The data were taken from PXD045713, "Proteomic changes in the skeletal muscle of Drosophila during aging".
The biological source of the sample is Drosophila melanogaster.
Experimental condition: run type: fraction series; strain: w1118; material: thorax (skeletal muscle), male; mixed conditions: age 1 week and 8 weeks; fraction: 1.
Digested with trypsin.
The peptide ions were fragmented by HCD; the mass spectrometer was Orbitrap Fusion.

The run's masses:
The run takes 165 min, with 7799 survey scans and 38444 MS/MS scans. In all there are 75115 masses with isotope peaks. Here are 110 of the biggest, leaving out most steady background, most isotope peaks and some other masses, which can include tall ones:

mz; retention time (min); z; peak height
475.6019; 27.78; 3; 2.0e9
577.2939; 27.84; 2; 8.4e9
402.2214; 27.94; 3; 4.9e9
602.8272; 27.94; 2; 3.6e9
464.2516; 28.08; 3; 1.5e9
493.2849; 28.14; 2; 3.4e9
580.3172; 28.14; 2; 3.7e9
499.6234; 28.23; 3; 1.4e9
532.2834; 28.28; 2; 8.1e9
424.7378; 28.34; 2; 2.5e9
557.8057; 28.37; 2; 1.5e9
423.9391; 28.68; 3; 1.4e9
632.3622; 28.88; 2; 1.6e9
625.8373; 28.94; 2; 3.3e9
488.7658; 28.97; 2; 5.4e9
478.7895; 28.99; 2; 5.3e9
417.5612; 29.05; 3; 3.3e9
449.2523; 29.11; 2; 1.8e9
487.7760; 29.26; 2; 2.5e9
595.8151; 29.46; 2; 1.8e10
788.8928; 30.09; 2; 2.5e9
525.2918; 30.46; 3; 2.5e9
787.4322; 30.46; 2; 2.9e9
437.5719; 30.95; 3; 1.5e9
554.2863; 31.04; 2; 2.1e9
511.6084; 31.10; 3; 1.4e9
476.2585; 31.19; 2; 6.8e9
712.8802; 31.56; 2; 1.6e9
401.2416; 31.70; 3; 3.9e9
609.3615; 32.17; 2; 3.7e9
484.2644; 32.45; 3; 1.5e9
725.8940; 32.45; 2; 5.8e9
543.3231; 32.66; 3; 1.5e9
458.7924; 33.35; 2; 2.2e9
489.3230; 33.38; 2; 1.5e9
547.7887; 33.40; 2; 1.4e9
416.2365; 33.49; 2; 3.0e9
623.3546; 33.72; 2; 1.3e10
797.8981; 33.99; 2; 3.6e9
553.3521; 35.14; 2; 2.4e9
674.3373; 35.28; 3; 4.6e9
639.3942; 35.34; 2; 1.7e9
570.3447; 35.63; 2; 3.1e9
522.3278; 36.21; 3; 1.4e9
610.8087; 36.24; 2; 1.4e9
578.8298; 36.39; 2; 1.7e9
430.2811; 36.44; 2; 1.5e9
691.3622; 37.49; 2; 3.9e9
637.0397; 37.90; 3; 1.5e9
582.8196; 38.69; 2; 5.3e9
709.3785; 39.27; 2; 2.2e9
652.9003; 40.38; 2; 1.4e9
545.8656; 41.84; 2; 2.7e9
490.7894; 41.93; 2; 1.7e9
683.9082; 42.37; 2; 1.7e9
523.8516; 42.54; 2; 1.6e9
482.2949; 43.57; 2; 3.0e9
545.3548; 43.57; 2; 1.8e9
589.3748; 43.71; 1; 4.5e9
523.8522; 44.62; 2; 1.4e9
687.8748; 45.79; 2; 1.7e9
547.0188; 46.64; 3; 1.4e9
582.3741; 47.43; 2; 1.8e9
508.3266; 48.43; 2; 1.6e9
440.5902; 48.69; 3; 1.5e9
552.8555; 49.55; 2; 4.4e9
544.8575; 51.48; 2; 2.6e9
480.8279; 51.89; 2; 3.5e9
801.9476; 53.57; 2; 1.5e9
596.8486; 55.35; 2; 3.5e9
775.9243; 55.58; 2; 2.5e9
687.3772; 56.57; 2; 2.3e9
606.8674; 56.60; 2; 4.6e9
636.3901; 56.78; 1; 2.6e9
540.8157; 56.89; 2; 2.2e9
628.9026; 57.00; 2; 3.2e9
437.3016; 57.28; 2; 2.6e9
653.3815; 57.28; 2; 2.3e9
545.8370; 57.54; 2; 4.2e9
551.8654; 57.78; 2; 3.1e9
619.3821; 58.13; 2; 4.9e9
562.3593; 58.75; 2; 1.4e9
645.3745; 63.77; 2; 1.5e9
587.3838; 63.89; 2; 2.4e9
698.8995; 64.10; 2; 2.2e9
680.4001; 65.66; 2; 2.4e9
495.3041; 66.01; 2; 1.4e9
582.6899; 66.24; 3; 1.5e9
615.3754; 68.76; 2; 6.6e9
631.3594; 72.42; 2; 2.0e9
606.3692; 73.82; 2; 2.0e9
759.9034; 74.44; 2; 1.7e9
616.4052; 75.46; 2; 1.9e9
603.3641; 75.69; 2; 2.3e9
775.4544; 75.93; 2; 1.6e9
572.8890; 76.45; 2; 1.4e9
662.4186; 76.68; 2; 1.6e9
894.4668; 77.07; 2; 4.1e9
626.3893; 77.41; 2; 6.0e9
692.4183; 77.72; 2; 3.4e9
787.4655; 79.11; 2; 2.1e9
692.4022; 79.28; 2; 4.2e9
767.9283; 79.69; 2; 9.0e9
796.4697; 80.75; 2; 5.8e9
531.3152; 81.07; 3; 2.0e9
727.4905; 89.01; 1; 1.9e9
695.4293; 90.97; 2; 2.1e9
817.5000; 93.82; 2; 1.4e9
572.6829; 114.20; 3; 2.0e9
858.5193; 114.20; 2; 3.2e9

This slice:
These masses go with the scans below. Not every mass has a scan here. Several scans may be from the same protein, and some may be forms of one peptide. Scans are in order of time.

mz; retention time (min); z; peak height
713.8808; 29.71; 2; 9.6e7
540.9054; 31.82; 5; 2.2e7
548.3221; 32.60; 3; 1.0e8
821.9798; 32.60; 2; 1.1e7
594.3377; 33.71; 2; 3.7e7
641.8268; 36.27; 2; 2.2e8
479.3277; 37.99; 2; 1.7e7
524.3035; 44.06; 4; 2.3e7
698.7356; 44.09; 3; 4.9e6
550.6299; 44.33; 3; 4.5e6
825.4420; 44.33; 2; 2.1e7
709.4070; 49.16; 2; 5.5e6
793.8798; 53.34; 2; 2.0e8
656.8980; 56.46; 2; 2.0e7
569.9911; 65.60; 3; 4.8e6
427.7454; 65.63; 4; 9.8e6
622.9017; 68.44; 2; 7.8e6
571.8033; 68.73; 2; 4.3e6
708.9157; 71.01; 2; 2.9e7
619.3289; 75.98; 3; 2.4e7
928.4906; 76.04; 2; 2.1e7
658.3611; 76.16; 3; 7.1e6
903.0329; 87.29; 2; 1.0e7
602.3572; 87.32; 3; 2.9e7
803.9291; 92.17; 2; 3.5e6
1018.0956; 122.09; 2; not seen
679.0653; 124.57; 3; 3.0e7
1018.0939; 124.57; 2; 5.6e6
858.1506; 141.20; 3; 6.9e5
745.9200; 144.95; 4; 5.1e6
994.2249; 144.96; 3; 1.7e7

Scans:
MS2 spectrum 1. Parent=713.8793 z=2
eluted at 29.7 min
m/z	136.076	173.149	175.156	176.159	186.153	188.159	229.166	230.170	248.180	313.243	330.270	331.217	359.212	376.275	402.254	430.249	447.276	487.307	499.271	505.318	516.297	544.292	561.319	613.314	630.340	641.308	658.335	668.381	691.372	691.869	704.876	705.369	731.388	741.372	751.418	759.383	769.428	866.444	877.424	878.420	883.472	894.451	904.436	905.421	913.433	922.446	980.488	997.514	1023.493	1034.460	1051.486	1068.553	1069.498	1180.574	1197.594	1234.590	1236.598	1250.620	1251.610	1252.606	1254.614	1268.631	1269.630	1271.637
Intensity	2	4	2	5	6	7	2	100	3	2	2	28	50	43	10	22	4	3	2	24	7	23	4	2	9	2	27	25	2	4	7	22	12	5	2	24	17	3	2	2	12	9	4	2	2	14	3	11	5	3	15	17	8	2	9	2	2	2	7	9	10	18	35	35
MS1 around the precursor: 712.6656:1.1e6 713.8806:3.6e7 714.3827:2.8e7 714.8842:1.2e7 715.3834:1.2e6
Marked peaks: 376.275 is y1, 505.318 is y2, 668.381 is y3, 769.428 is y4, 883.472 is y5, 997.514 is y6, 1068.553 is y7, 359.212 is b1, 430.249 is b2, 544.292 is b3, 658.335 is b4, 759.383 is b5, 922.446 is b6, 1051.486 is b7, 487.307 is y2-H2O, 751.418 is y4-H2O, 866.444 is y5-NH3, 980.488 is y6-NH3, 641.308 is b4-NH3, 741.372 is b5-H2O, 904.436 is b6-H2O, 905.421 is b6-NH3, 1034.460 is b7-NH3, 331.217 is a1, 402.254 is a2, 516.297 is a3, 630.340 is a4, 731.388 is a5, 894.451 is a6, 1023.493 is a7, 704.876 is parent-H2O^2, 705.369 is parent-NH3^2, 136.076 is immonium Y, 230.170 is whole tag
Sequences that fit: {"(tmt)-EANNTYEK(tmt)": "high, 99%"}
Protein: Laminin subunit gamma-1 (LanB2, P15215)

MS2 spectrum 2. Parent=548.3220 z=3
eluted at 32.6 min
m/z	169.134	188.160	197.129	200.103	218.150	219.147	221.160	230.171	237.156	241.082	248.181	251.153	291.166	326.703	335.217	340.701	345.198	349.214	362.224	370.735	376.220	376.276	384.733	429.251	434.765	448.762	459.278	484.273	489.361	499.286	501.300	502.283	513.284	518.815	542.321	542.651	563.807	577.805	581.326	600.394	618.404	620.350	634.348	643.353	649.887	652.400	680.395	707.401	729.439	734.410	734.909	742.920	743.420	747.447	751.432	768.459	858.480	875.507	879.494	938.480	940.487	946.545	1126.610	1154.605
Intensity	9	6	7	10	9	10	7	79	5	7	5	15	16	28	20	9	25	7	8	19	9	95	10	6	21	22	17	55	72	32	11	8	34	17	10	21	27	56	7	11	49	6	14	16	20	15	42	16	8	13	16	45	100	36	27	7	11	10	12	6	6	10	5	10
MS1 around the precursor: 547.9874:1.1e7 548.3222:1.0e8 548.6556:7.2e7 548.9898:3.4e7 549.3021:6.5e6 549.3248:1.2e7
Marked peaks: 376.276 is y1, 489.361 is y2, 618.404 is y3, 747.447 is y4, 875.507 is y5, 946.545 is y6, 649.887 is y9^2, 345.198 is b1, 501.300 is b2, 251.153 is b2^2, 349.214 is b4^2, 768.459 is b5, 384.733 is b5^2, 448.762 is b6^2, 513.284 is b7^2, 1154.605 is b8, 577.805 is b8^2, 634.348 is b9^2, 600.394 is y3-H2O, 729.439 is y4-H2O, 858.480 is y5-NH3, 429.251 is y5-H2O^2, 484.273 is b2-NH3, 581.326 is b3-NH3, 291.166 is b3-NH3^2, 680.395 is b4-NH3, 340.701 is b4-NH3^2, 751.432 is b5-NH3, 376.220 is b5-NH3^2, 879.494 is b6-NH3, 1126.610 is a8, 542.321 is parent-H2O^3, 542.651 is parent-NH3^3, 169.134 is int. PV-CO, 197.129 is int. PV, 200.103 is int. AQ, 230.171 is whole tag
Sequences that fit: {"(tmt)-DRPVAQEELK(tmt)": "high, 99%"}
Protein: RE66124p (CG13657, Q8SZQ8)

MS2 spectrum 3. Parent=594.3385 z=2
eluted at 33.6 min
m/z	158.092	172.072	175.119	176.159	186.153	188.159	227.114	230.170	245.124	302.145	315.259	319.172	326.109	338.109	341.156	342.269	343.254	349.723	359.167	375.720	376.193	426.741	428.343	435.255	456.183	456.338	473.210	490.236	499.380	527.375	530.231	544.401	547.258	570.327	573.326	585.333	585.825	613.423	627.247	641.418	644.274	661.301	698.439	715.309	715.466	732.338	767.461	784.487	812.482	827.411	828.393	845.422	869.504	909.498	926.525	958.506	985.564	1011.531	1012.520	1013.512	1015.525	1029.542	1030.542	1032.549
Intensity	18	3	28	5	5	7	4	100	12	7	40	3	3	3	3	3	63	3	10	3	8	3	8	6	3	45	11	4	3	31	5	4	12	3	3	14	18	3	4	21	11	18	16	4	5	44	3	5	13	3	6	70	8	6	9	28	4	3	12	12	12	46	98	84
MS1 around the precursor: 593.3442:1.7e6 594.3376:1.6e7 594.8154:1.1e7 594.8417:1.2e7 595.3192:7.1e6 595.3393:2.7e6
Marked peaks: 175.119 is y1, 319.172 is y3, 376.193 is y4, 490.236 is y5, 547.258 is y6, 661.301 is y7, 732.338 is y8, 845.422 is y9, 343.254 is b1, 456.338 is b2, 527.375 is b3, 641.418 is b4, 698.439 is b5, 812.482 is b6, 869.504 is b7, 926.525 is b8, 158.092 is y1-NH3, 245.124 is y2-NH3, 302.145 is y3-NH3, 359.167 is y4-NH3, 473.210 is y5-NH3, 530.231 is y6-NH3, 644.274 is y7-NH3, 715.309 is y8-NH3, 827.411 is y9-H2O, 828.393 is y9-NH3, 909.498 is b8-NH3, 315.259 is a1, 428.343 is a2, 499.380 is a3, 613.423 is a4, 784.487 is a6, 585.333 is parent-H2O^2, 585.825 is parent-NH3^2, 172.072 is int. NG, 230.170 is whole tag
Sequences that fit: {"(tmt)-LLANGNGGSR": "high, 99%"}
Protein: GM01519p (Pld3, Q9VIF2)

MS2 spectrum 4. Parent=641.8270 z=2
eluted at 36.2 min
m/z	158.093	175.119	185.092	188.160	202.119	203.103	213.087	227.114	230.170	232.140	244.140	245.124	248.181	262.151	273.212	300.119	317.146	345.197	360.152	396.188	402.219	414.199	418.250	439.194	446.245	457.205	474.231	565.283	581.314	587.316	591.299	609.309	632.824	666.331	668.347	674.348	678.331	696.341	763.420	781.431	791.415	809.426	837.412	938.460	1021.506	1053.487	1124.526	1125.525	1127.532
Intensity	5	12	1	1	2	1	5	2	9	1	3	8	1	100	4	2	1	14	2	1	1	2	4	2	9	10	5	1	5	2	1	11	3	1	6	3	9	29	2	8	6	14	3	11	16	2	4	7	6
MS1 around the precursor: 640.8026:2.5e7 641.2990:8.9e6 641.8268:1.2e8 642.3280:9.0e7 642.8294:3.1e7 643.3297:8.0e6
Marked peaks: 175.119 is y1, 262.151 is y2, 474.231 is y4, 587.316 is y5, 674.348 is y6, 837.412 is y7, 938.460 is y8, 345.197 is b1, 446.245 is b2, 609.309 is b3, 696.341 is b4, 809.426 is b5, 1021.506 is b7, 158.093 is y1-NH3, 244.140 is y2-H2O, 245.124 is y2-NH3, 360.152 is y3-NH3, 457.205 is y4-NH3, 591.299 is b3-H2O, 678.331 is b4-H2O, 791.415 is b5-H2O, 418.250 is a2, 581.314 is a3, 668.347 is a4, 781.431 is a5, 632.824 is parent-H2O^2, 185.092 is int. PD-CO, 213.087 is int. PD, 300.119 is int. PDS, 230.170 is whole tag
Sequences that fit: {"(tmt)-DTYSLPDSR": "high, 99%"}
Protein: Laminin subunit gamma-1 (LanB2, P15215)

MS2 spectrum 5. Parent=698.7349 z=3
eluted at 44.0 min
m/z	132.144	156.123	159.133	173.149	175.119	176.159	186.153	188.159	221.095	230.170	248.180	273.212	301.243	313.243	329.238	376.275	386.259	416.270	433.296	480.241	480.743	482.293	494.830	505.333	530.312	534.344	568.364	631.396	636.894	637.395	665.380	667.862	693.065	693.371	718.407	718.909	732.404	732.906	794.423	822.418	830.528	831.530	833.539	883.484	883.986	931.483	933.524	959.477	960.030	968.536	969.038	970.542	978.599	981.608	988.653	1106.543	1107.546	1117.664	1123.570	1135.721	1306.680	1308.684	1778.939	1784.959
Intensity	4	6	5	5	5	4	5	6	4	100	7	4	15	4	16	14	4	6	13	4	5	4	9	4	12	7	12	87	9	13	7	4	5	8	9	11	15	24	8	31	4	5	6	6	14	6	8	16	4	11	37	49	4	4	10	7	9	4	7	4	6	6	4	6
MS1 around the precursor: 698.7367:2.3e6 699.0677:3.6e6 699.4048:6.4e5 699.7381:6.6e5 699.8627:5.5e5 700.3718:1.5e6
Marked peaks: 376.275 is y1, 433.296 is y2, 534.344 is y3, 631.396 is y4, 988.653 is y5, 494.830 is y5^2, 1135.721 is y6, 568.364 is y6^2, 636.894 is y7^2, 883.484 is y11^2, 329.238 is b1, 416.270 is b2, 530.312 is b3, 693.371 is b4, 822.418 is b5, 959.477 is b6, 480.241 is b6^2, 1106.543 is b7, 732.404 is b8^2, 301.243 is a1, 665.380 is a4, 794.423 is a5, 931.483 is a6, 693.065 is parent-NH3^3, 505.333 is int. FK(tmt), 230.170 is whole tag, 480.743 is b6^2 M+1, 637.395 is y7^2 M+1, 732.906 is b8^2 M+1, 1107.546 is b7 M+1
Sequences that fit: {"(tmt)-VSNYEHFK(tmt)PTGK(tmt)": "high, 99%"}
Protein: NADH dehydrogenase [ubiquinone] 1 beta subcomplex subunit 4 (ND-B15, Q6IDF5)

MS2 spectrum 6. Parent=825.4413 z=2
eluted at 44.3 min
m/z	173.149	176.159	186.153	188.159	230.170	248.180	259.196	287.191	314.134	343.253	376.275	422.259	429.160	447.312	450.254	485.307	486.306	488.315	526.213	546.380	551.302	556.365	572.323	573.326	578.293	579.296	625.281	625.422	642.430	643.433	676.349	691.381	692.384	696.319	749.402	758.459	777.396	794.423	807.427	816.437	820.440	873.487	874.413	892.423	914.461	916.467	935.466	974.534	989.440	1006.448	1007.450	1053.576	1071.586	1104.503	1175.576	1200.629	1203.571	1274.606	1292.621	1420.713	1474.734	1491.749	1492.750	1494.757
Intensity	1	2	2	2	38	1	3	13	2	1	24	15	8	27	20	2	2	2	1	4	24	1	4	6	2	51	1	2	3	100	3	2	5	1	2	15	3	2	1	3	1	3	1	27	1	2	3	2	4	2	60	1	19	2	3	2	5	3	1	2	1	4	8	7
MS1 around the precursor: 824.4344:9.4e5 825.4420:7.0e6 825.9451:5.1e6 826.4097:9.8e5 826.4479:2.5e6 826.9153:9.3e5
Marked peaks: 376.275 is y1, 447.312 is y2, 546.380 is y3, 643.433 is y4, 758.459 is y5, 873.487 is y6, 974.534 is y7, 1071.586 is y8, 1200.629 is y9, 287.191 is b1, 450.254 is b2, 579.296 is b3, 676.349 is b4, 777.396 is b5, 892.423 is b6, 1007.450 is b7, 1104.503 is b8, 1203.571 is b9, 1274.606 is b10, 625.422 is y4-H2O, 1053.576 is y8-H2O, 874.413 is b6-H2O, 989.440 is b7-H2O, 259.196 is a1, 422.259 is a2, 551.302 is a3, 749.402 is a5, 1175.576 is a9, 816.437 is parent-H2O^2, 314.134 is int. PTD, 429.160 is int. PTDD, 526.213 is int. PTDDP, 625.281 is int. PTDDPV, 230.170 is whole tag
Sequences that fit: {"(tmt)-GYEPTDDPVAK(tmt)": "high, 99%"}
Protein: Cytoplasmic FMR1-interacting protein (Cyfip, Q9VF87)

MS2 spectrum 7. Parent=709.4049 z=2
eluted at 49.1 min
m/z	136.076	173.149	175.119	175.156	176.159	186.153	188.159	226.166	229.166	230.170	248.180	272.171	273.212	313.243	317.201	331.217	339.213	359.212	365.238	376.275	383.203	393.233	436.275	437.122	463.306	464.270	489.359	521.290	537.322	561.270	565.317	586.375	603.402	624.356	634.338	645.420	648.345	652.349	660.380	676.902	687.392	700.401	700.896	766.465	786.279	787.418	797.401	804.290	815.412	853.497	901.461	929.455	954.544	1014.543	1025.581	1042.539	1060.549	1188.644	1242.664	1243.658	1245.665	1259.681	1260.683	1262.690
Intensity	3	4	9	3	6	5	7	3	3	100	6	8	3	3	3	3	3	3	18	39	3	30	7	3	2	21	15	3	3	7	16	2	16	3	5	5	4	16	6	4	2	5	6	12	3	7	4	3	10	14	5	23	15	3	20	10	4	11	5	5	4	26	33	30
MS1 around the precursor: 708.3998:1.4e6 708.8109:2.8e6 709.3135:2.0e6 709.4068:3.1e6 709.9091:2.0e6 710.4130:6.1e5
Marked peaks: 376.275 is y1, 489.359 is y2, 603.402 is y3, 766.465 is y4, 853.497 is y5, 954.544 is y6, 1025.581 is y7, 393.233 is b1, 464.270 is b2, 565.317 is b3, 652.349 is b4, 815.412 is b5, 929.455 is b6, 1042.539 is b7, 586.375 is y3-NH3, 634.338 is b4-H2O, 797.401 is b5-H2O, 365.238 is a1, 436.275 is a2, 537.322 is a3, 624.356 is a4, 787.418 is a5, 901.461 is a6, 1014.543 is a7, 700.401 is parent-H2O^2, 700.896 is parent-NH3^2, 136.076 is immonium Y, 230.170 is whole tag
Sequences that fit: {"(tmt)-YATSYNLK(tmt)": "high, 99%"}
Protein: GM01519p (Pld3, Q9VIF2)

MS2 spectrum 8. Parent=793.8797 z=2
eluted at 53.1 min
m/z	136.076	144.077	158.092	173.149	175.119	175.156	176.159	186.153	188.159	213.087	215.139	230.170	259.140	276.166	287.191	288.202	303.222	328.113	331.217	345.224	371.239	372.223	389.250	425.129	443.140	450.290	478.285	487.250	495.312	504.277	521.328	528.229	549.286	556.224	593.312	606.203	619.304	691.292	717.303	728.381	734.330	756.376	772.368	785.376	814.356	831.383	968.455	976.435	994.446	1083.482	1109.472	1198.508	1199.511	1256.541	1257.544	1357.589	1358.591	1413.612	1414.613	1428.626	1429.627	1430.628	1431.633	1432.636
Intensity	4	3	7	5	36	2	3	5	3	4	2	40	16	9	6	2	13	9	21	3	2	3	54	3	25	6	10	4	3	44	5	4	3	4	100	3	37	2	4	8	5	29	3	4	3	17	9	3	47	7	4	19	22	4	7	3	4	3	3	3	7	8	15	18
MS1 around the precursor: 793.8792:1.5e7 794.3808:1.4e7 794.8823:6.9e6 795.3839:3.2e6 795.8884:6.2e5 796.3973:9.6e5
Marked peaks: 175.119 is y1, 276.166 is y2, 389.250 is y3, 504.277 is y4, 619.304 is y5, 734.330 is y6, 831.383 is y7, 994.446 is y8, 1109.472 is y9, 1256.541 is y10, 331.217 is b1, 478.285 is b2, 593.312 is b3, 756.376 is b4, 968.455 is b6, 1083.482 is b7, 1198.508 is b8, 158.092 is y1-NH3, 259.140 is y2-NH3, 371.239 is y3-H2O, 372.223 is y3-NH3, 487.250 is y4-NH3, 717.303 is y6-NH3, 814.356 is y7-NH3, 976.435 is y8-H2O, 303.222 is a1, 450.290 is a2, 728.381 is a4, 213.087 is int. PD, 215.139 is int. IT, 328.113 is int. PDD, 443.140 is int. PDDD, 556.224 is int. PDDDI, 136.076 is immonium Y, 230.170 is whole tag, 1199.511 is b8 M+1, 1257.544 is y10 M+1
Sequences that fit: {"(tmt)-TFDYPDDDITR": "high, 99%"}
Protein: Odorant-binding protein 44a, isoform A (Obp44a, Q7K084)

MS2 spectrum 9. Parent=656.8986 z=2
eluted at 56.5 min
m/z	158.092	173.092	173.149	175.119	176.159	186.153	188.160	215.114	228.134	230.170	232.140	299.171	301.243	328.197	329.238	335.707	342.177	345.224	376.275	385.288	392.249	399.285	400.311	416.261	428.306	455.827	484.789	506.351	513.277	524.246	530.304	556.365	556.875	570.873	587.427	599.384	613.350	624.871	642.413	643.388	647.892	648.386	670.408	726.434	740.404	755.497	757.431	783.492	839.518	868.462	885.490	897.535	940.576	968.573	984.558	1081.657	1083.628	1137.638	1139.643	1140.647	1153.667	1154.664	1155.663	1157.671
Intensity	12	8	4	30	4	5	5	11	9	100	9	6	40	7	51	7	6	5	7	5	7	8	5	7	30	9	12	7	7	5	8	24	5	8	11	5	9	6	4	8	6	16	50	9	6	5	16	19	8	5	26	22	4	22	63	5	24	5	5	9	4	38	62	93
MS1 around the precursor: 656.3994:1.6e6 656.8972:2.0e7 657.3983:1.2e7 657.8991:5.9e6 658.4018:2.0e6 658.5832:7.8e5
Marked peaks: 175.119 is y1, 232.140 is y2, 345.224 is y3, 416.261 is y4, 530.304 is y5, 643.388 is y6, 757.431 is y7, 885.490 is y8, 984.558 is y9, 329.238 is b1, 428.306 is b2, 556.365 is b3, 670.408 is b4, 783.492 is b5, 897.535 is b6, 968.573 is b7, 1081.657 is b8, 158.092 is y1-NH3, 215.114 is y2-NH3, 328.197 is y3-NH3, 513.277 is y5-NH3, 740.404 is y7-NH3, 868.462 is y8-NH3, 301.243 is a1, 400.311 is a2, 642.413 is a4, 755.497 is a5, 940.576 is a7, 647.892 is parent-H2O^2, 648.386 is parent-NH3^2, 228.134 is int. VQ, 299.171 is int. LNA, 342.177 is int. VQN, 230.170 is whole tag
Sequences that fit: {"(tmt)-VVQNLNALGR": "high, 99%"}
Protein: Receptor expression enhancing protein A, isoform I (ReepA, A0A0B4JCU3)

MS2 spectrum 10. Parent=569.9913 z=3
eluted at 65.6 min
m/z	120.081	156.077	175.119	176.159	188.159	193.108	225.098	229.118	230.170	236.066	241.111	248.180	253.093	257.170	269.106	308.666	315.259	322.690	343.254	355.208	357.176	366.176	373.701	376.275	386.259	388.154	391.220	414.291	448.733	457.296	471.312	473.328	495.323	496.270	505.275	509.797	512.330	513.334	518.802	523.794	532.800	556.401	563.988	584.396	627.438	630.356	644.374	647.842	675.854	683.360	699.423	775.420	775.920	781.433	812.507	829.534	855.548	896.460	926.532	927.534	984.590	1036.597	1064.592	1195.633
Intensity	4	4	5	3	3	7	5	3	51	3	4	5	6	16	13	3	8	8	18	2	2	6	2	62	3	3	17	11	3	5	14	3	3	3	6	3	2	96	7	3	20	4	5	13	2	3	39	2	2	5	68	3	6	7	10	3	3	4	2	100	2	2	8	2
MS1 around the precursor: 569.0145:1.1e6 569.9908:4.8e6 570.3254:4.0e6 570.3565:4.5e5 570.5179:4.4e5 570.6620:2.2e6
Marked peaks: 376.275 is y1, 513.334 is y2, 257.170 is y2^2, 644.374 is y3, 322.690 is y3^2, 781.433 is y4, 391.220 is y4^2, 896.460 is y5, 448.733 is y5^2, 505.275 is y6^2, 647.842 is y9^2, 683.360 is y10^2, 343.254 is b1, 414.291 is b2, 471.312 is b3, 584.396 is b4, 699.423 is b5, 812.507 is b6, 927.534 is b7, 1064.592 is b8, 532.800 is b8^2, 1195.633 is b9, 495.323 is y2-H2O, 496.270 is y6-H2O^2, 523.794 is b8-H2O^2, 315.259 is a1, 556.401 is a4, 1036.597 is a8, 563.988 is parent-H2O^3, 225.098 is int. DH-CO, 229.118 is int. LD, 241.111 is int. HM-CO, 253.093 is int. DH, 269.106 is int. HM, 357.176 is int. AGLD, 366.176 is int. LDH, 230.170 is whole tag
Sequences that fit: {"(tmt)-LAGLDLDHMHK(tmt)": "high, 99%"}
Protein: IP12379p (Q29QT8)

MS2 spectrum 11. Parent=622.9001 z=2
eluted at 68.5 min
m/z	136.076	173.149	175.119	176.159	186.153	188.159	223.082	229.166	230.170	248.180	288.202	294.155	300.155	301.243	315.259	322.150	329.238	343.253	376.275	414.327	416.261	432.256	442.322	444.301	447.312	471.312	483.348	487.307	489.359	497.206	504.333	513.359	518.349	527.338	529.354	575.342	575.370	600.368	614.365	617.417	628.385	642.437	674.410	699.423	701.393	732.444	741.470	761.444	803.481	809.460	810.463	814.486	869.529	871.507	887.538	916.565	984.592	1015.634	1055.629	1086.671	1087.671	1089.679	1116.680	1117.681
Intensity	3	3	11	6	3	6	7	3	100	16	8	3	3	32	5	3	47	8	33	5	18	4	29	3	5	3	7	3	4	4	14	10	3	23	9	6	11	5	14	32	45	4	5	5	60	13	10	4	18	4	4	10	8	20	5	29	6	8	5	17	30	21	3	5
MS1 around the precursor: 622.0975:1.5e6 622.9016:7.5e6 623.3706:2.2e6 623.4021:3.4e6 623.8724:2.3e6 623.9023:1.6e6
Marked peaks: 376.275 is y1, 504.333 is y2, 617.417 is y3, 732.444 is y4, 803.481 is y5, 916.565 is y6, 329.238 is b1, 442.322 is b2, 513.359 is b3, 628.385 is b4, 741.470 is b5, 869.529 is b6, 487.307 is y2-NH3, 301.243 is a1, 414.327 is a2, 300.155 is int. LAD, 230.170 is whole tag
Sequences that fit: {"(tmt)-VLADLQK(tmt)": "high, 99%"}
Protein: Kinesin-like protein Klp98A (Klp98A, Q9VB25)
Probable second peptide in the scan: (tmt)-ITMVSSGTGDIGAAK(tmt) (3+), giving 444.301 is b2, 447.312 is y2, 518.349 is y3, 575.342 is b3, 575.370 is y4, 674.410 is b4, 761.444 is b5

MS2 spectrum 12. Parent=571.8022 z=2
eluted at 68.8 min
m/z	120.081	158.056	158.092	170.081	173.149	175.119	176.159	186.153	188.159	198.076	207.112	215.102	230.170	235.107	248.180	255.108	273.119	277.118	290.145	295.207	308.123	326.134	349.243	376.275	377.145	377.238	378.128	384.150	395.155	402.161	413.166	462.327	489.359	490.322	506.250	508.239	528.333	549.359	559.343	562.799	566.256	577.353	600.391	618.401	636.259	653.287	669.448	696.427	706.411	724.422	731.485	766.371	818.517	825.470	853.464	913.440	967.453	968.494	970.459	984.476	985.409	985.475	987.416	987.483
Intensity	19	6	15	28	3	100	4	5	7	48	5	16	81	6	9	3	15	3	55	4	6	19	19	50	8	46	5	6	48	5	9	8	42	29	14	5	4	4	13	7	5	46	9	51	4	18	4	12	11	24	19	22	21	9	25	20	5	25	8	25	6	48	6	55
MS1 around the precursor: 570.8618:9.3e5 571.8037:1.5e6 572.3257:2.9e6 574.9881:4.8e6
Marked peaks: 175.119 is y1, 290.145 is y2, 566.256 is y4, 653.287 is y5, 766.371 is y6, 377.238 is b1, 490.322 is b2, 577.353 is b3, 724.422 is b4, 853.464 is b5, 968.494 is b6, 158.092 is y1-NH3, 273.119 is y2-NH3, 402.161 is y3-NH3, 636.259 is y5-NH3, 559.343 is b3-H2O, 706.411 is b4-H2O, 349.243 is a1, 462.327 is a2, 549.359 is a3, 696.427 is a4, 825.470 is a5, 562.799 is parent-H2O^2, 207.112 is int. SF-CO, 235.107 is int. SF, 277.118 is int. FE, 120.081 is immonium F, 230.170 is whole tag
Sequences that fit: {"(tmt)-FISFEDR": "fairly high, 90%"}
Protein: Limpet, isoform J (Lmpt, M9MRX0)

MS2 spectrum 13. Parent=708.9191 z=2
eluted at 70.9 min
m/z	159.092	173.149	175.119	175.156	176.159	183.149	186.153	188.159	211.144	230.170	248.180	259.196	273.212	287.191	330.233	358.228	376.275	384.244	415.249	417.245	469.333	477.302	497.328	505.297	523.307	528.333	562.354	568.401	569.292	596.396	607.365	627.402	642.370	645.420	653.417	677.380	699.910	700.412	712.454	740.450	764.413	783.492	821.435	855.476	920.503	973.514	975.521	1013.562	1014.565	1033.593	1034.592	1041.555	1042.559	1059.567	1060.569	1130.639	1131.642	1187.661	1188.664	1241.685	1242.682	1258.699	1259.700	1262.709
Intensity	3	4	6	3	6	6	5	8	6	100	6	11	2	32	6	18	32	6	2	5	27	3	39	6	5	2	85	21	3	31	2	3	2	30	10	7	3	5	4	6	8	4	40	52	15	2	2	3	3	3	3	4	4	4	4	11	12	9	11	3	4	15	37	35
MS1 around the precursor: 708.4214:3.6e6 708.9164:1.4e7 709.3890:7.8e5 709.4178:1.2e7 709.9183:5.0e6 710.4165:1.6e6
Marked peaks: 376.275 is y1, 562.354 is y2, 677.380 is y3, 764.413 is y4, 821.435 is y5, 920.503 is y6, 1033.593 is y7, 1130.639 is y8, 287.191 is b1, 384.244 is b2, 497.328 is b3, 596.396 is b4, 653.417 is b5, 740.450 is b6, 855.476 is b7, 1041.555 is b8, 259.196 is a1, 469.333 is a3, 568.401 is a4, 712.454 is a6, 1013.562 is a8, 699.910 is parent-H2O^2, 183.149 is int. PL-CO, 211.144 is int. PL, 569.292 is int. PLVGSD, 159.092 is immonium W, 230.170 is whole tag, 700.412 is parent-H2O^2 M+1, 1014.565 is a8 M+1, 1034.592 is y7 M+1, 1042.559 is b8 M+1, 1131.642 is y8 M+1
Sequences that fit: {"(tmt)-GPLVGSDWK(tmt)": "fairly high, 90%"}
Protein: Vibrator, isoform B (vib, A0A0B4KGG5)

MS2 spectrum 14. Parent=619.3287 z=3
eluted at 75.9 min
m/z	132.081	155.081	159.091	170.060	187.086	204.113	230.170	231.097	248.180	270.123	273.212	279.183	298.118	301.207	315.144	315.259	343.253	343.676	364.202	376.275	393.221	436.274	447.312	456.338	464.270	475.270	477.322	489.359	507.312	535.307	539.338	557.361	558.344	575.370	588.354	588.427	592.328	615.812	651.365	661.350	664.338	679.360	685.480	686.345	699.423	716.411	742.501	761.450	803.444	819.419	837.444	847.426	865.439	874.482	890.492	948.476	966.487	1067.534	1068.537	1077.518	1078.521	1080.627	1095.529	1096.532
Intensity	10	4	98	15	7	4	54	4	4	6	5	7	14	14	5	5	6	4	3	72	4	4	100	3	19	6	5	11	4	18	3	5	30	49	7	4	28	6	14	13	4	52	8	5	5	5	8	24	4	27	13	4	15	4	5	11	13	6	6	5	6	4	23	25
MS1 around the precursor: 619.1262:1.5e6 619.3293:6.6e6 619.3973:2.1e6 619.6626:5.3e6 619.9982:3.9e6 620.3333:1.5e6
Marked peaks: 376.275 is y1, 447.312 is y2, 575.370 is y3, 761.450 is y4, 890.492 is y5, 301.207 is b1, 464.270 is b2, 535.307 is b3, 592.328 is b4, 679.360 is b5, 865.439 is b6, 966.487 is b7, 1095.529 is b8, 557.361 is y3-H2O, 558.344 is y3-NH3, 847.426 is b6-H2O, 948.476 is b7-H2O, 1077.518 is b8-H2O, 273.212 is a1, 436.274 is a2, 507.312 is a3, 651.365 is a5, 837.444 is a6, 1067.534 is a8, 231.097 is int. TE, 315.144 is int. WQ, 159.091 is immonium W, 230.170 is whole tag, 1068.537 is a8 M+1, 1078.521 is b8-H2O M+1, 1096.532 is b8 M+1
Sequences that fit: {"(tmt)-AYAGSWTEWQAK(tmt)": "high, 99%"}
Protein: Sulfurtransferase (Tst1, Q9VG33)

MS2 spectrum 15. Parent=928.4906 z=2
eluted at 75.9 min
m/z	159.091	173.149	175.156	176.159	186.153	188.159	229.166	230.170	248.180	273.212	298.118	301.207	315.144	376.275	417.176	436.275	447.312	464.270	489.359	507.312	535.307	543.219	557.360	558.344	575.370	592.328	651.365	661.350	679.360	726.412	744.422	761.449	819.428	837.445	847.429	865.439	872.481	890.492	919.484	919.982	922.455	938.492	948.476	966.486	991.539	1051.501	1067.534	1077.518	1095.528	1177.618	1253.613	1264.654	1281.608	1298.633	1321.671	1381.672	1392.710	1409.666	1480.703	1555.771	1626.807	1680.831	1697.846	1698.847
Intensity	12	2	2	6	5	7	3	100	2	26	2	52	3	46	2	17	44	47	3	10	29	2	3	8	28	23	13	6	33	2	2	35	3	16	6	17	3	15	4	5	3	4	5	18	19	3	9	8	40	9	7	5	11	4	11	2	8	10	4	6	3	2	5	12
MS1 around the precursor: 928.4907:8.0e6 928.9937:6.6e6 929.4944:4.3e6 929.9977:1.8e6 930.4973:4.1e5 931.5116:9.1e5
The same neutral mass as scan 14, in a different charge state and at about the same time. Shared peaks include that scan's b6, b7, b8, y1, y2, y3, y4 and y5.
Marked peaks: 376.275 is y1, 447.312 is y2, 575.370 is y3, 761.449 is y4, 890.492 is y5, 991.539 is y6, 1177.618 is y7, 1264.654 is y8, 1321.671 is y9, 1392.710 is y10, 1555.771 is y11, 301.207 is b1, 464.270 is b2, 535.307 is b3, 592.328 is b4, 679.360 is b5, 865.439 is b6, 966.486 is b7, 1095.528 is b8, 1281.608 is b9, 1409.666 is b10, 1480.703 is b11, 557.360 is y3-H2O, 558.344 is y3-NH3, 744.422 is y4-NH3, 872.481 is y5-H2O, 847.429 is b6-H2O, 948.476 is b7-H2O, 1077.518 is b8-H2O, 273.212 is a1, 436.275 is a2, 507.312 is a3, 651.365 is a5, 837.445 is a6, 938.492 is a7, 1067.534 is a8, 1253.613 is a9, 1381.672 is a10, 919.484 is parent-H2O^2, 919.982 is parent-NH3^2, 315.144 is int. WQ, 417.176 is int. WTE, 159.091 is immonium W, 230.170 is whole tag
Sequences that fit: {"(tmt)-AYAGSWTEWQAK(tmt)": "high, 99%"}
Protein: Sulfurtransferase (Tst1, Q9VG33)

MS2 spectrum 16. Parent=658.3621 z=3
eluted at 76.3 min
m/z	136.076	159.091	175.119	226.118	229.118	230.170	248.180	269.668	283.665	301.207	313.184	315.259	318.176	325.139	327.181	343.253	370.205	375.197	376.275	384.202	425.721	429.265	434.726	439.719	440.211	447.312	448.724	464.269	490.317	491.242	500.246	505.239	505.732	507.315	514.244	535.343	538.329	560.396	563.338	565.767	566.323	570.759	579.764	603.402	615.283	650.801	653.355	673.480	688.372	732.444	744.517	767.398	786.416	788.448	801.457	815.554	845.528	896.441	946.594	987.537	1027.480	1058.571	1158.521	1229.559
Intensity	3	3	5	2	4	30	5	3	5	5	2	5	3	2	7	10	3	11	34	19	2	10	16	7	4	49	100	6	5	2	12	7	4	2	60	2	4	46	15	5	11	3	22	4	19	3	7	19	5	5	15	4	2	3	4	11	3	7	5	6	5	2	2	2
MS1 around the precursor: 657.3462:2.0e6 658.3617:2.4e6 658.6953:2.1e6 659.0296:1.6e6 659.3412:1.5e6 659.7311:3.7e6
Marked peaks: 376.275 is y1, 447.312 is y2, 560.396 is y3, 673.480 is y4, 744.517 is y5, 815.554 is y6, 946.594 is y7, 301.207 is b1, 429.265 is b2, 566.323 is b3, 283.665 is b3^2, 653.355 is b4, 327.181 is b4^2, 767.398 is b5, 384.202 is b5^2, 896.441 is b6, 448.724 is b6^2, 1027.480 is b7, 514.244 is b7^2, 1158.521 is b8, 579.764 is b8^2, 1229.559 is b9, 615.283 is b9^2, 650.801 is b10^2, 318.176 is b4-H2O^2, 375.197 is b5-H2O^2, 439.719 is b6-H2O^2, 440.211 is b6-NH3^2, 505.239 is b7-H2O^2, 505.732 is b7-NH3^2, 570.759 is b8-H2O^2, 538.329 is a3, 230.170 is whole tag
Sequences that fit: {"(tmt)-AQHSNEMMAAILAK(tmt)": "high, 99%"}
Protein: IP12379p (Q29QT8)

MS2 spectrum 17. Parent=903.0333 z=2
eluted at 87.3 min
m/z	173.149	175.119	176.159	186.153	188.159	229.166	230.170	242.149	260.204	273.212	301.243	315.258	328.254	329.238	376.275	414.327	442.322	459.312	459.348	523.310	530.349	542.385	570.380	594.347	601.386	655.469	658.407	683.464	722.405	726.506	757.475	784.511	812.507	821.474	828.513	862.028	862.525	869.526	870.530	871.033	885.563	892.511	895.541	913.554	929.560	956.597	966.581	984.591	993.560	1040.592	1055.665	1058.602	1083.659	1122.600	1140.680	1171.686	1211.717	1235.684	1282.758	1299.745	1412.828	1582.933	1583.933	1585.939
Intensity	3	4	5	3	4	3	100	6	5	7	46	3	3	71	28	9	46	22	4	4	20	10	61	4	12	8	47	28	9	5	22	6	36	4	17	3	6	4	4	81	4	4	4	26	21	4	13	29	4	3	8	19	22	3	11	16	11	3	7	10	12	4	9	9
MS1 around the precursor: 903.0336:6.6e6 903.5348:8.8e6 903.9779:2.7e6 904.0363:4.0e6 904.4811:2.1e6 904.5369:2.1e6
Marked peaks: 376.275 is y1, 523.310 is y2, 594.347 is y3, 722.405 is y5, 821.474 is y6, 892.511 is y7, 993.560 is y8, 1122.600 is y9, 1235.684 is y10, 329.238 is b1, 442.322 is b2, 570.380 is b3, 683.464 is b4, 812.507 is b5, 913.554 is b6, 984.591 is b7, 1083.659 is b8, 1140.680 is b9, 1211.717 is b10, 1282.758 is b11, 459.312 is y2-CH4SO, 530.349 is y3-CH4SO, 601.386 is y4-CH4SO, 658.407 is y5-CH4SO, 757.475 is y6-CH4SO, 828.513 is y7-CH4SO, 929.560 is y8-CH4SO, 1058.602 is y9-CH4SO, 1171.686 is y10-CH4SO, 1299.745 is y11-CH4SO, 1412.828 is y12-CH4SO, 895.541 is b6-H2O, 966.581 is b7-H2O, 301.243 is a1, 414.327 is a2, 542.385 is a3, 655.469 is a4, 784.511 is a5, 885.563 is a6, 956.597 is a7, 1055.665 is a8, 871.033 is parent-CH4SO^2, 242.149 is int. IQ, 230.170 is whole tag
Sequences that fit: {"(tmt)-VIQLETAVGAAM(ox)K(tmt)": "high, 99%"}
Protein: UTP--glucose-1-phosphate uridylyltransferase (Ugp, Q9VSW2)

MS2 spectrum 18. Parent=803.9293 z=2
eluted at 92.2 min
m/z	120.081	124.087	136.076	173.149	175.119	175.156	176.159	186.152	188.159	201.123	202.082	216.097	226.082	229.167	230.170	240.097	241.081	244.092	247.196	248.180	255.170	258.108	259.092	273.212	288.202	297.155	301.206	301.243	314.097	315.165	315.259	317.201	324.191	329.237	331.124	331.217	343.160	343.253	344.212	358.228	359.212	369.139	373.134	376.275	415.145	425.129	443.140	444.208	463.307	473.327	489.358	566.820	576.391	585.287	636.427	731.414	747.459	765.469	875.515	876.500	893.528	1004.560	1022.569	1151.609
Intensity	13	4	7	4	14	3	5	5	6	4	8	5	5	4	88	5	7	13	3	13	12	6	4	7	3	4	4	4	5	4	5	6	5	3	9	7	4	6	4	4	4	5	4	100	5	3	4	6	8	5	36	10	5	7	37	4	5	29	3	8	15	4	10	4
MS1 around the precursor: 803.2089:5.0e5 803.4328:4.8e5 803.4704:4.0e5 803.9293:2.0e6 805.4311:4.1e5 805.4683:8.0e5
Marked peaks: 376.275 is y1, 489.358 is y2, 636.427 is y3, 765.469 is y4, 893.528 is y5, 1022.569 is y6, 1151.609 is y7, 255.170 is b2, 585.287 is b5, 747.459 is y4-H2O, 875.515 is y5-H2O, 876.500 is y5-NH3, 1004.560 is y6-H2O, 324.191 is b3-H2O, 201.123 is int. LS, 202.082 is int. SN, 216.097 is int. NE-CO, 226.082 is int. NE-H2O, 240.097 is int. EQ-H2O, 241.081 is int. EE-H2O, 244.092 is int. NE, 258.108 is int. EQ, 259.092 is int. EE, 297.155 is int. LSN-H2O, 315.165 is int. LSN, 331.124 is int. SNE, 373.134 is int. NEE, 444.208 is int. LSNE, 120.081 is immonium F, 230.170 is whole tag
Sequences that fit: {"(ac)-VLSNEEQEFIK(tmt)": "high, 99%"}
Protein: NADH dehydrogenase [ubiquinone] 1 beta subcomplex subunit 4 (ND-B15, Q6IDF5)

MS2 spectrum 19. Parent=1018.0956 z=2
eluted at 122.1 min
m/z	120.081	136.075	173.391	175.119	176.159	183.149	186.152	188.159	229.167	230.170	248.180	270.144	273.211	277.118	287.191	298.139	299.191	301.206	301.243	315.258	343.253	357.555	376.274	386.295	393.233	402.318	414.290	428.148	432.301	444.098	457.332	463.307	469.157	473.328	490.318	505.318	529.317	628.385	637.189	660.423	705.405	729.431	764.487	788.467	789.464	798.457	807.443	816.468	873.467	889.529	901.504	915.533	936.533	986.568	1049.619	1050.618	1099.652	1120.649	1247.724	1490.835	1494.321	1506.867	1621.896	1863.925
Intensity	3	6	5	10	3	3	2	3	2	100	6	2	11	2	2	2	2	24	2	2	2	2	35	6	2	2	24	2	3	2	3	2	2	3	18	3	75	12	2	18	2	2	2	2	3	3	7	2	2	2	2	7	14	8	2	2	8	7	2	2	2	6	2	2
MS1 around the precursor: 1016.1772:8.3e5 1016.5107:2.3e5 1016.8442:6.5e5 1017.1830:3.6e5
Marked peaks: 376.274 is y1, 490.318 is y2, 660.423 is y4, 789.464 is y5, 936.533 is y6, 1049.619 is y7, 1120.649 is y8, 1506.867 is y12, 1621.896 is y13, 301.206 is b1, 414.290 is b2, 529.317 is b3, 628.385 is b4, 729.431 is b5, 816.468 is b6, 915.533 is b7, 986.568 is b8, 1099.652 is b9, 798.457 is b6-H2O, 273.211 is a1, 386.295 is a2, 788.467 is a6, 277.118 is int. FE, 120.081 is immonium F, 230.170 is whole tag, 1050.618 is y7 M+1
Sequences that fit: {"(tmt)-ALDVTSVAIFEGINK(tmt)": "high, 99%"}
Protein: Cytochrome b-c1 complex subunit 9 (ox, Q9XY35)

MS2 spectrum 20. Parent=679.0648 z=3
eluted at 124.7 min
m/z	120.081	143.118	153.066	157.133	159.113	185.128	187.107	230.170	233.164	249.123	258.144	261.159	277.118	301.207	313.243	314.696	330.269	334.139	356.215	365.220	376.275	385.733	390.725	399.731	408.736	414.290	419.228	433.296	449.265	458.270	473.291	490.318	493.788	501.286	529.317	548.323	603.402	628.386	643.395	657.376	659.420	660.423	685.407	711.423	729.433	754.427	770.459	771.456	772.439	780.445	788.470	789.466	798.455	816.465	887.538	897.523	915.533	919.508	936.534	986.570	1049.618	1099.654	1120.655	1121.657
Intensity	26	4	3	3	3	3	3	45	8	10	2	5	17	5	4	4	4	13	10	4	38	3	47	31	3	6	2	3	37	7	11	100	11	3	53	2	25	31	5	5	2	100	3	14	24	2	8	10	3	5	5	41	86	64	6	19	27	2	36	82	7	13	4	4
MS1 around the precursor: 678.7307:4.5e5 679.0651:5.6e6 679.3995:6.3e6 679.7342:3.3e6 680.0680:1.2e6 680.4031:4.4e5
Same neutral mass as scan 19, in a different charge state, but 3 min later. Shared peaks include that scan's b9, y1, y2, y4, y5, y6, y7 and y8.
Marked peaks: 376.275 is y1, 490.318 is y2, 603.402 is y3, 660.423 is y4, 789.466 is y5, 936.534 is y6, 1049.618 is y7, 1120.655 is y8, 301.207 is b1, 414.290 is b2, 529.317 is b3, 628.386 is b4, 729.433 is b5, 816.465 is b6, 915.533 is b7, 986.570 is b8, 1099.654 is b9, 473.291 is y2-NH3, 643.395 is y4-NH3, 771.456 is y5-H2O, 772.439 is y5-NH3, 919.508 is y6-NH3, 711.423 is b5-H2O, 798.455 is b6-H2O, 897.523 is b7-H2O, 788.470 is a6, 887.538 is a7, 157.133 is int. AI-CO, 159.113 is int. SV-CO, 185.128 is int. AI, 187.107 is int. SV, 233.164 is int. IF-CO, 249.123 is int. FE-CO, 258.144 is int. SVA, 261.159 is int. IF, 277.118 is int. FE, 334.139 is int. FEG, 120.081 is immonium F, 230.170 is whole tag, 1121.657 is y8 M+1
Sequences that fit: {"(tmt)-ALDVTSVAIFEGINK(tmt)": "high, 99%"}
Protein: Cytochrome b-c1 complex subunit 9 (ox, Q9XY35)

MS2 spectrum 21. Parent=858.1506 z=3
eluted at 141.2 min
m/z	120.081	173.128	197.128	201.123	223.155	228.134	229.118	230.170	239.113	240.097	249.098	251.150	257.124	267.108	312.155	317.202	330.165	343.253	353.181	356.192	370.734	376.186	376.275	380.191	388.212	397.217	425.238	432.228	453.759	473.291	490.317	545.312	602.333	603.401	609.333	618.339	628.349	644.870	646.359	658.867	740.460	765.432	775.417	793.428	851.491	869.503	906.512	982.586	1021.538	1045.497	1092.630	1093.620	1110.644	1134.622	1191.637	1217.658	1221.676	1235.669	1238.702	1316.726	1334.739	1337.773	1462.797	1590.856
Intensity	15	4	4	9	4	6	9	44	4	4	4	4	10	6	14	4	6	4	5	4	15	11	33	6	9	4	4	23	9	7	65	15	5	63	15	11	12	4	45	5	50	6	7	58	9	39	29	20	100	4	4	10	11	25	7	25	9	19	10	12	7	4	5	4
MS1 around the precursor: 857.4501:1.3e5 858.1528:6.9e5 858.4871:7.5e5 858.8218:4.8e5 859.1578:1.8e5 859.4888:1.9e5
Marked peaks: 376.275 is y1, 490.317 is y2, 603.401 is y3, 740.460 is y4, 370.734 is y4^2, 869.503 is y5, 982.586 is y6, 1110.644 is y7, 1238.702 is y8, 1337.773 is y9, 317.202 is b1, 432.228 is b2, 545.312 is b3, 646.359 is b4, 793.428 is b5, 906.512 is b6, 1021.538 is b7, 1134.622 is b8, 1235.669 is b9, 1334.739 is b10, 1462.797 is b11, 1590.856 is b12, 473.291 is y2-NH3, 851.491 is y5-H2O, 1092.630 is y7-H2O, 1093.620 is y7-NH3, 1221.676 is y8-NH3, 628.349 is b4-H2O, 775.417 is b5-H2O, 1217.658 is b9-H2O, 1316.726 is b10-H2O, 765.432 is a5, 173.128 is int. TV-CO, 201.123 is int. TV, 223.155 is int. HL-CO, 228.134 is int. VQ, 229.118 is int. DL, 239.113 is int. EH-CO, 249.098 is int. EH-H2O, 251.150 is int. HL, 257.124 is int. QQ, 267.108 is int. EH, 312.155 is int. DLT-H2O, 330.165 is int. DLT, 356.192 is int. VQQ, 376.186 is int. FLD, 380.191 is int. IEH, 120.081 is immonium F, 230.170 is whole tag
Sequences that fit: {"(tmt)-SDLTFLDLTVQQIEHLNK(tmt)": "high, 99%"}
Protein: UTP--glucose-1-phosphate uridylyltransferase (Ugp, Q9VSW2)

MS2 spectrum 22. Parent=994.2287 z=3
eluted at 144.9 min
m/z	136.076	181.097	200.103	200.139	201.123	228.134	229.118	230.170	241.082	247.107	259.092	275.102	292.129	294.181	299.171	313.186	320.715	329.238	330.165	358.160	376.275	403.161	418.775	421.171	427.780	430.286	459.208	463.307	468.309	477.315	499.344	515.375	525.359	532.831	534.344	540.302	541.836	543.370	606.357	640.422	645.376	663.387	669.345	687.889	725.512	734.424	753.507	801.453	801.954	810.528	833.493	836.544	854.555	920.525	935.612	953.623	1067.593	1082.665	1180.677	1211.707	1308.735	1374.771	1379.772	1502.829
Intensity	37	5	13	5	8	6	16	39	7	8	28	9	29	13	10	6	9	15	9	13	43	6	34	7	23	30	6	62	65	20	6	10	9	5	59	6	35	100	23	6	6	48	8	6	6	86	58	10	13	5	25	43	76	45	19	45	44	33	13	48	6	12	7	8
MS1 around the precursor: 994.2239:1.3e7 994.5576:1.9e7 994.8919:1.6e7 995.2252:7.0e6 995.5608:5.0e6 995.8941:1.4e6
Marked peaks: 376.275 is y1, 463.307 is y2, 534.344 is y3, 663.387 is y4, 734.424 is y5, 833.493 is y6, 920.525 is y7, 1067.593 is y8, 1180.677 is y9, 1308.735 is y10, 1379.772 is y11, 329.238 is b1, 430.286 is b2, 543.370 is b3, 640.422 is b4, 753.507 is b5, 854.555 is b6, 953.623 is b7, 1082.665 is b8, 1211.707 is b9, 1374.771 is b10, 1502.829 is b11, 645.376 is y4-H2O, 525.359 is b3-H2O, 836.544 is b6-H2O, 935.612 is b7-H2O, 515.375 is a3, 725.512 is a5, 200.103 is int. AQ, 200.139 is int. QV-CO, 201.123 is int. TV, 228.134 is int. QV, 229.118 is int. VE, 241.082 is int. EE-H2O, 259.092 is int. EE, 292.129 is int. YQ, 299.171 is int. QVA, 313.186 is int. AQL, 330.165 is int. TVE, 358.160 is int. VEE, 403.161 is int. EYQ-H2O, 421.171 is int. EYQ, 459.208 is int. TVEE, 540.302 is int. PLTVE, 669.345 is int. PLTVEE, 136.076 is immonium Y, 230.170 is whole tag
Sequences that fit: {"(tmt)-VTLPLTVEEYQVAQLFSVAEASK(tmt)": "high, 99%"}
Protein: Vibrator, isoform B (vib, A0A0B4KGG5)

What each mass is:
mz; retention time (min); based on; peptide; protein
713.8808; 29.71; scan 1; (tmt)-EANNTYEK(tmt); LanB2
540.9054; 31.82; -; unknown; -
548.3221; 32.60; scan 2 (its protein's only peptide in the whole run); (tmt)-DRPVAQEELK(tmt); RE66124p (Q8SZQ8) (rests on one peptide)
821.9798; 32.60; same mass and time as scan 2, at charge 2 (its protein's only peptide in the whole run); (tmt)-DRPVAQEELK(tmt); RE66124p (Q8SZQ8) (rests on one peptide)
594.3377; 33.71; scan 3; (tmt)-LLANGNGGSR; Pld3
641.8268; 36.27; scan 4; (tmt)-DTYSLPDSR; LanB2
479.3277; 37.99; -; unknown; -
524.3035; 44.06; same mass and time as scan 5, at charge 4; (tmt)-VSNYEHFK(tmt)PTGK(tmt); ND-B15
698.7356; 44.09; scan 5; (tmt)-VSNYEHFK(tmt)PTGK(tmt); ND-B15
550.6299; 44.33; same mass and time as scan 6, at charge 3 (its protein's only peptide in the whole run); (tmt)-GYEPTDDPVAK(tmt); Cyfip (rests on one peptide)
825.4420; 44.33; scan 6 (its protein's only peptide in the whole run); (tmt)-GYEPTDDPVAK(tmt); Cyfip (rests on one peptide)
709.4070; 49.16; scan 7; (tmt)-YATSYNLK(tmt); Pld3
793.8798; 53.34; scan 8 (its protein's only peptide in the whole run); (tmt)-TFDYPDDDITR; Obp44a (rests on one peptide)
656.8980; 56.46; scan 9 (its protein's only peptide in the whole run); (tmt)-VVQNLNALGR; ReepA (rests on one peptide)
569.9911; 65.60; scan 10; (tmt)-LAGLDLDHMHK(tmt); IP12379p (Q29QT8)
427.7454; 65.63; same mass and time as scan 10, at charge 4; (tmt)-LAGLDLDHMHK(tmt); IP12379p (Q29QT8)
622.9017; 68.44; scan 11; (tmt)-VLADLQK(tmt); Klp98A
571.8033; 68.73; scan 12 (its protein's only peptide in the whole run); (tmt)-FISFEDR; Lmpt (rests on one peptide)
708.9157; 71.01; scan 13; (tmt)-GPLVGSDWK(tmt); vib
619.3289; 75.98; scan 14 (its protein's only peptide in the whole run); (tmt)-AYAGSWTEWQAK(tmt); Tst1 (rests on one peptide)
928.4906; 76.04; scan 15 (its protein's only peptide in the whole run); (tmt)-AYAGSWTEWQAK(tmt); Tst1 (rests on one peptide)
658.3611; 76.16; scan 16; (tmt)-AQHSNEMMAAILAK(tmt); IP12379p (Q29QT8)
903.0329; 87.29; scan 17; (tmt)-VIQLETAVGAAM(ox)K(tmt); Ugp
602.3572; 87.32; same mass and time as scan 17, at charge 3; (tmt)-VIQLETAVGAAM(ox)K(tmt); Ugp
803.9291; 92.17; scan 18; (ac)-VLSNEEQEFIK(tmt); ND-B15
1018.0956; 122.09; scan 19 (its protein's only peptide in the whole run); (tmt)-ALDVTSVAIFEGINK(tmt); ox (rests on one peptide)
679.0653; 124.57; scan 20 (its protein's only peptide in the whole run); (tmt)-ALDVTSVAIFEGINK(tmt); ox (rests on one peptide)
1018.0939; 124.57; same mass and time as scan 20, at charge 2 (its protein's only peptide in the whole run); (tmt)-ALDVTSVAIFEGINK(tmt); ox (rests on one peptide)
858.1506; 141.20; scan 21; (tmt)-SDLTFLDLTVQQIEHLNK(tmt); Ugp
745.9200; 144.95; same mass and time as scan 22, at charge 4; (tmt)-VTLPLTVEEYQVAQLFSVAEASK(tmt); vib
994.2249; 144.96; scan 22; (tmt)-VTLPLTVEEYQVAQLFSVAEASK(tmt); vib

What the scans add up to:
- Scans 1 and 4: 2 peptides of Laminin subunit gamma-1 (LanB2, P15215). These scans cover residues 197-205 and 1392-1399 of its 1639 residues.
- Scans 3 and 7: 2 peptides of GM01519p (Pld3, Q9VIF2). These scans cover residues 156-165 and 281-288 of its 494 residues.
- Scans 5 and 18: 2 peptides of NADH dehydrogenase [ubiquinone] 1 beta subcomplex subunit 4 (ND-B15, Q6IDF5). These scans cover residues 2-12 and 56-67 of its 113 residues.
- Scans 10 and 16: 2 peptides of IP12379p (Q29QT8). These scans cover residues 84-97 and 160-170 of its 419 residues.
- Scans 13 and 22: 2 peptides of Vibrator, isoform B (vib, A0A0B4KGG5). These scans cover residues 8-30 and 177-185 of its 273 residues.
- Scans 17 and 21: 2 peptides of UTP--glucose-1-phosphate uridylyltransferase (Ugp, Q9VSW2). These scans cover residues 138-155 and 369-381 of its 513 residues.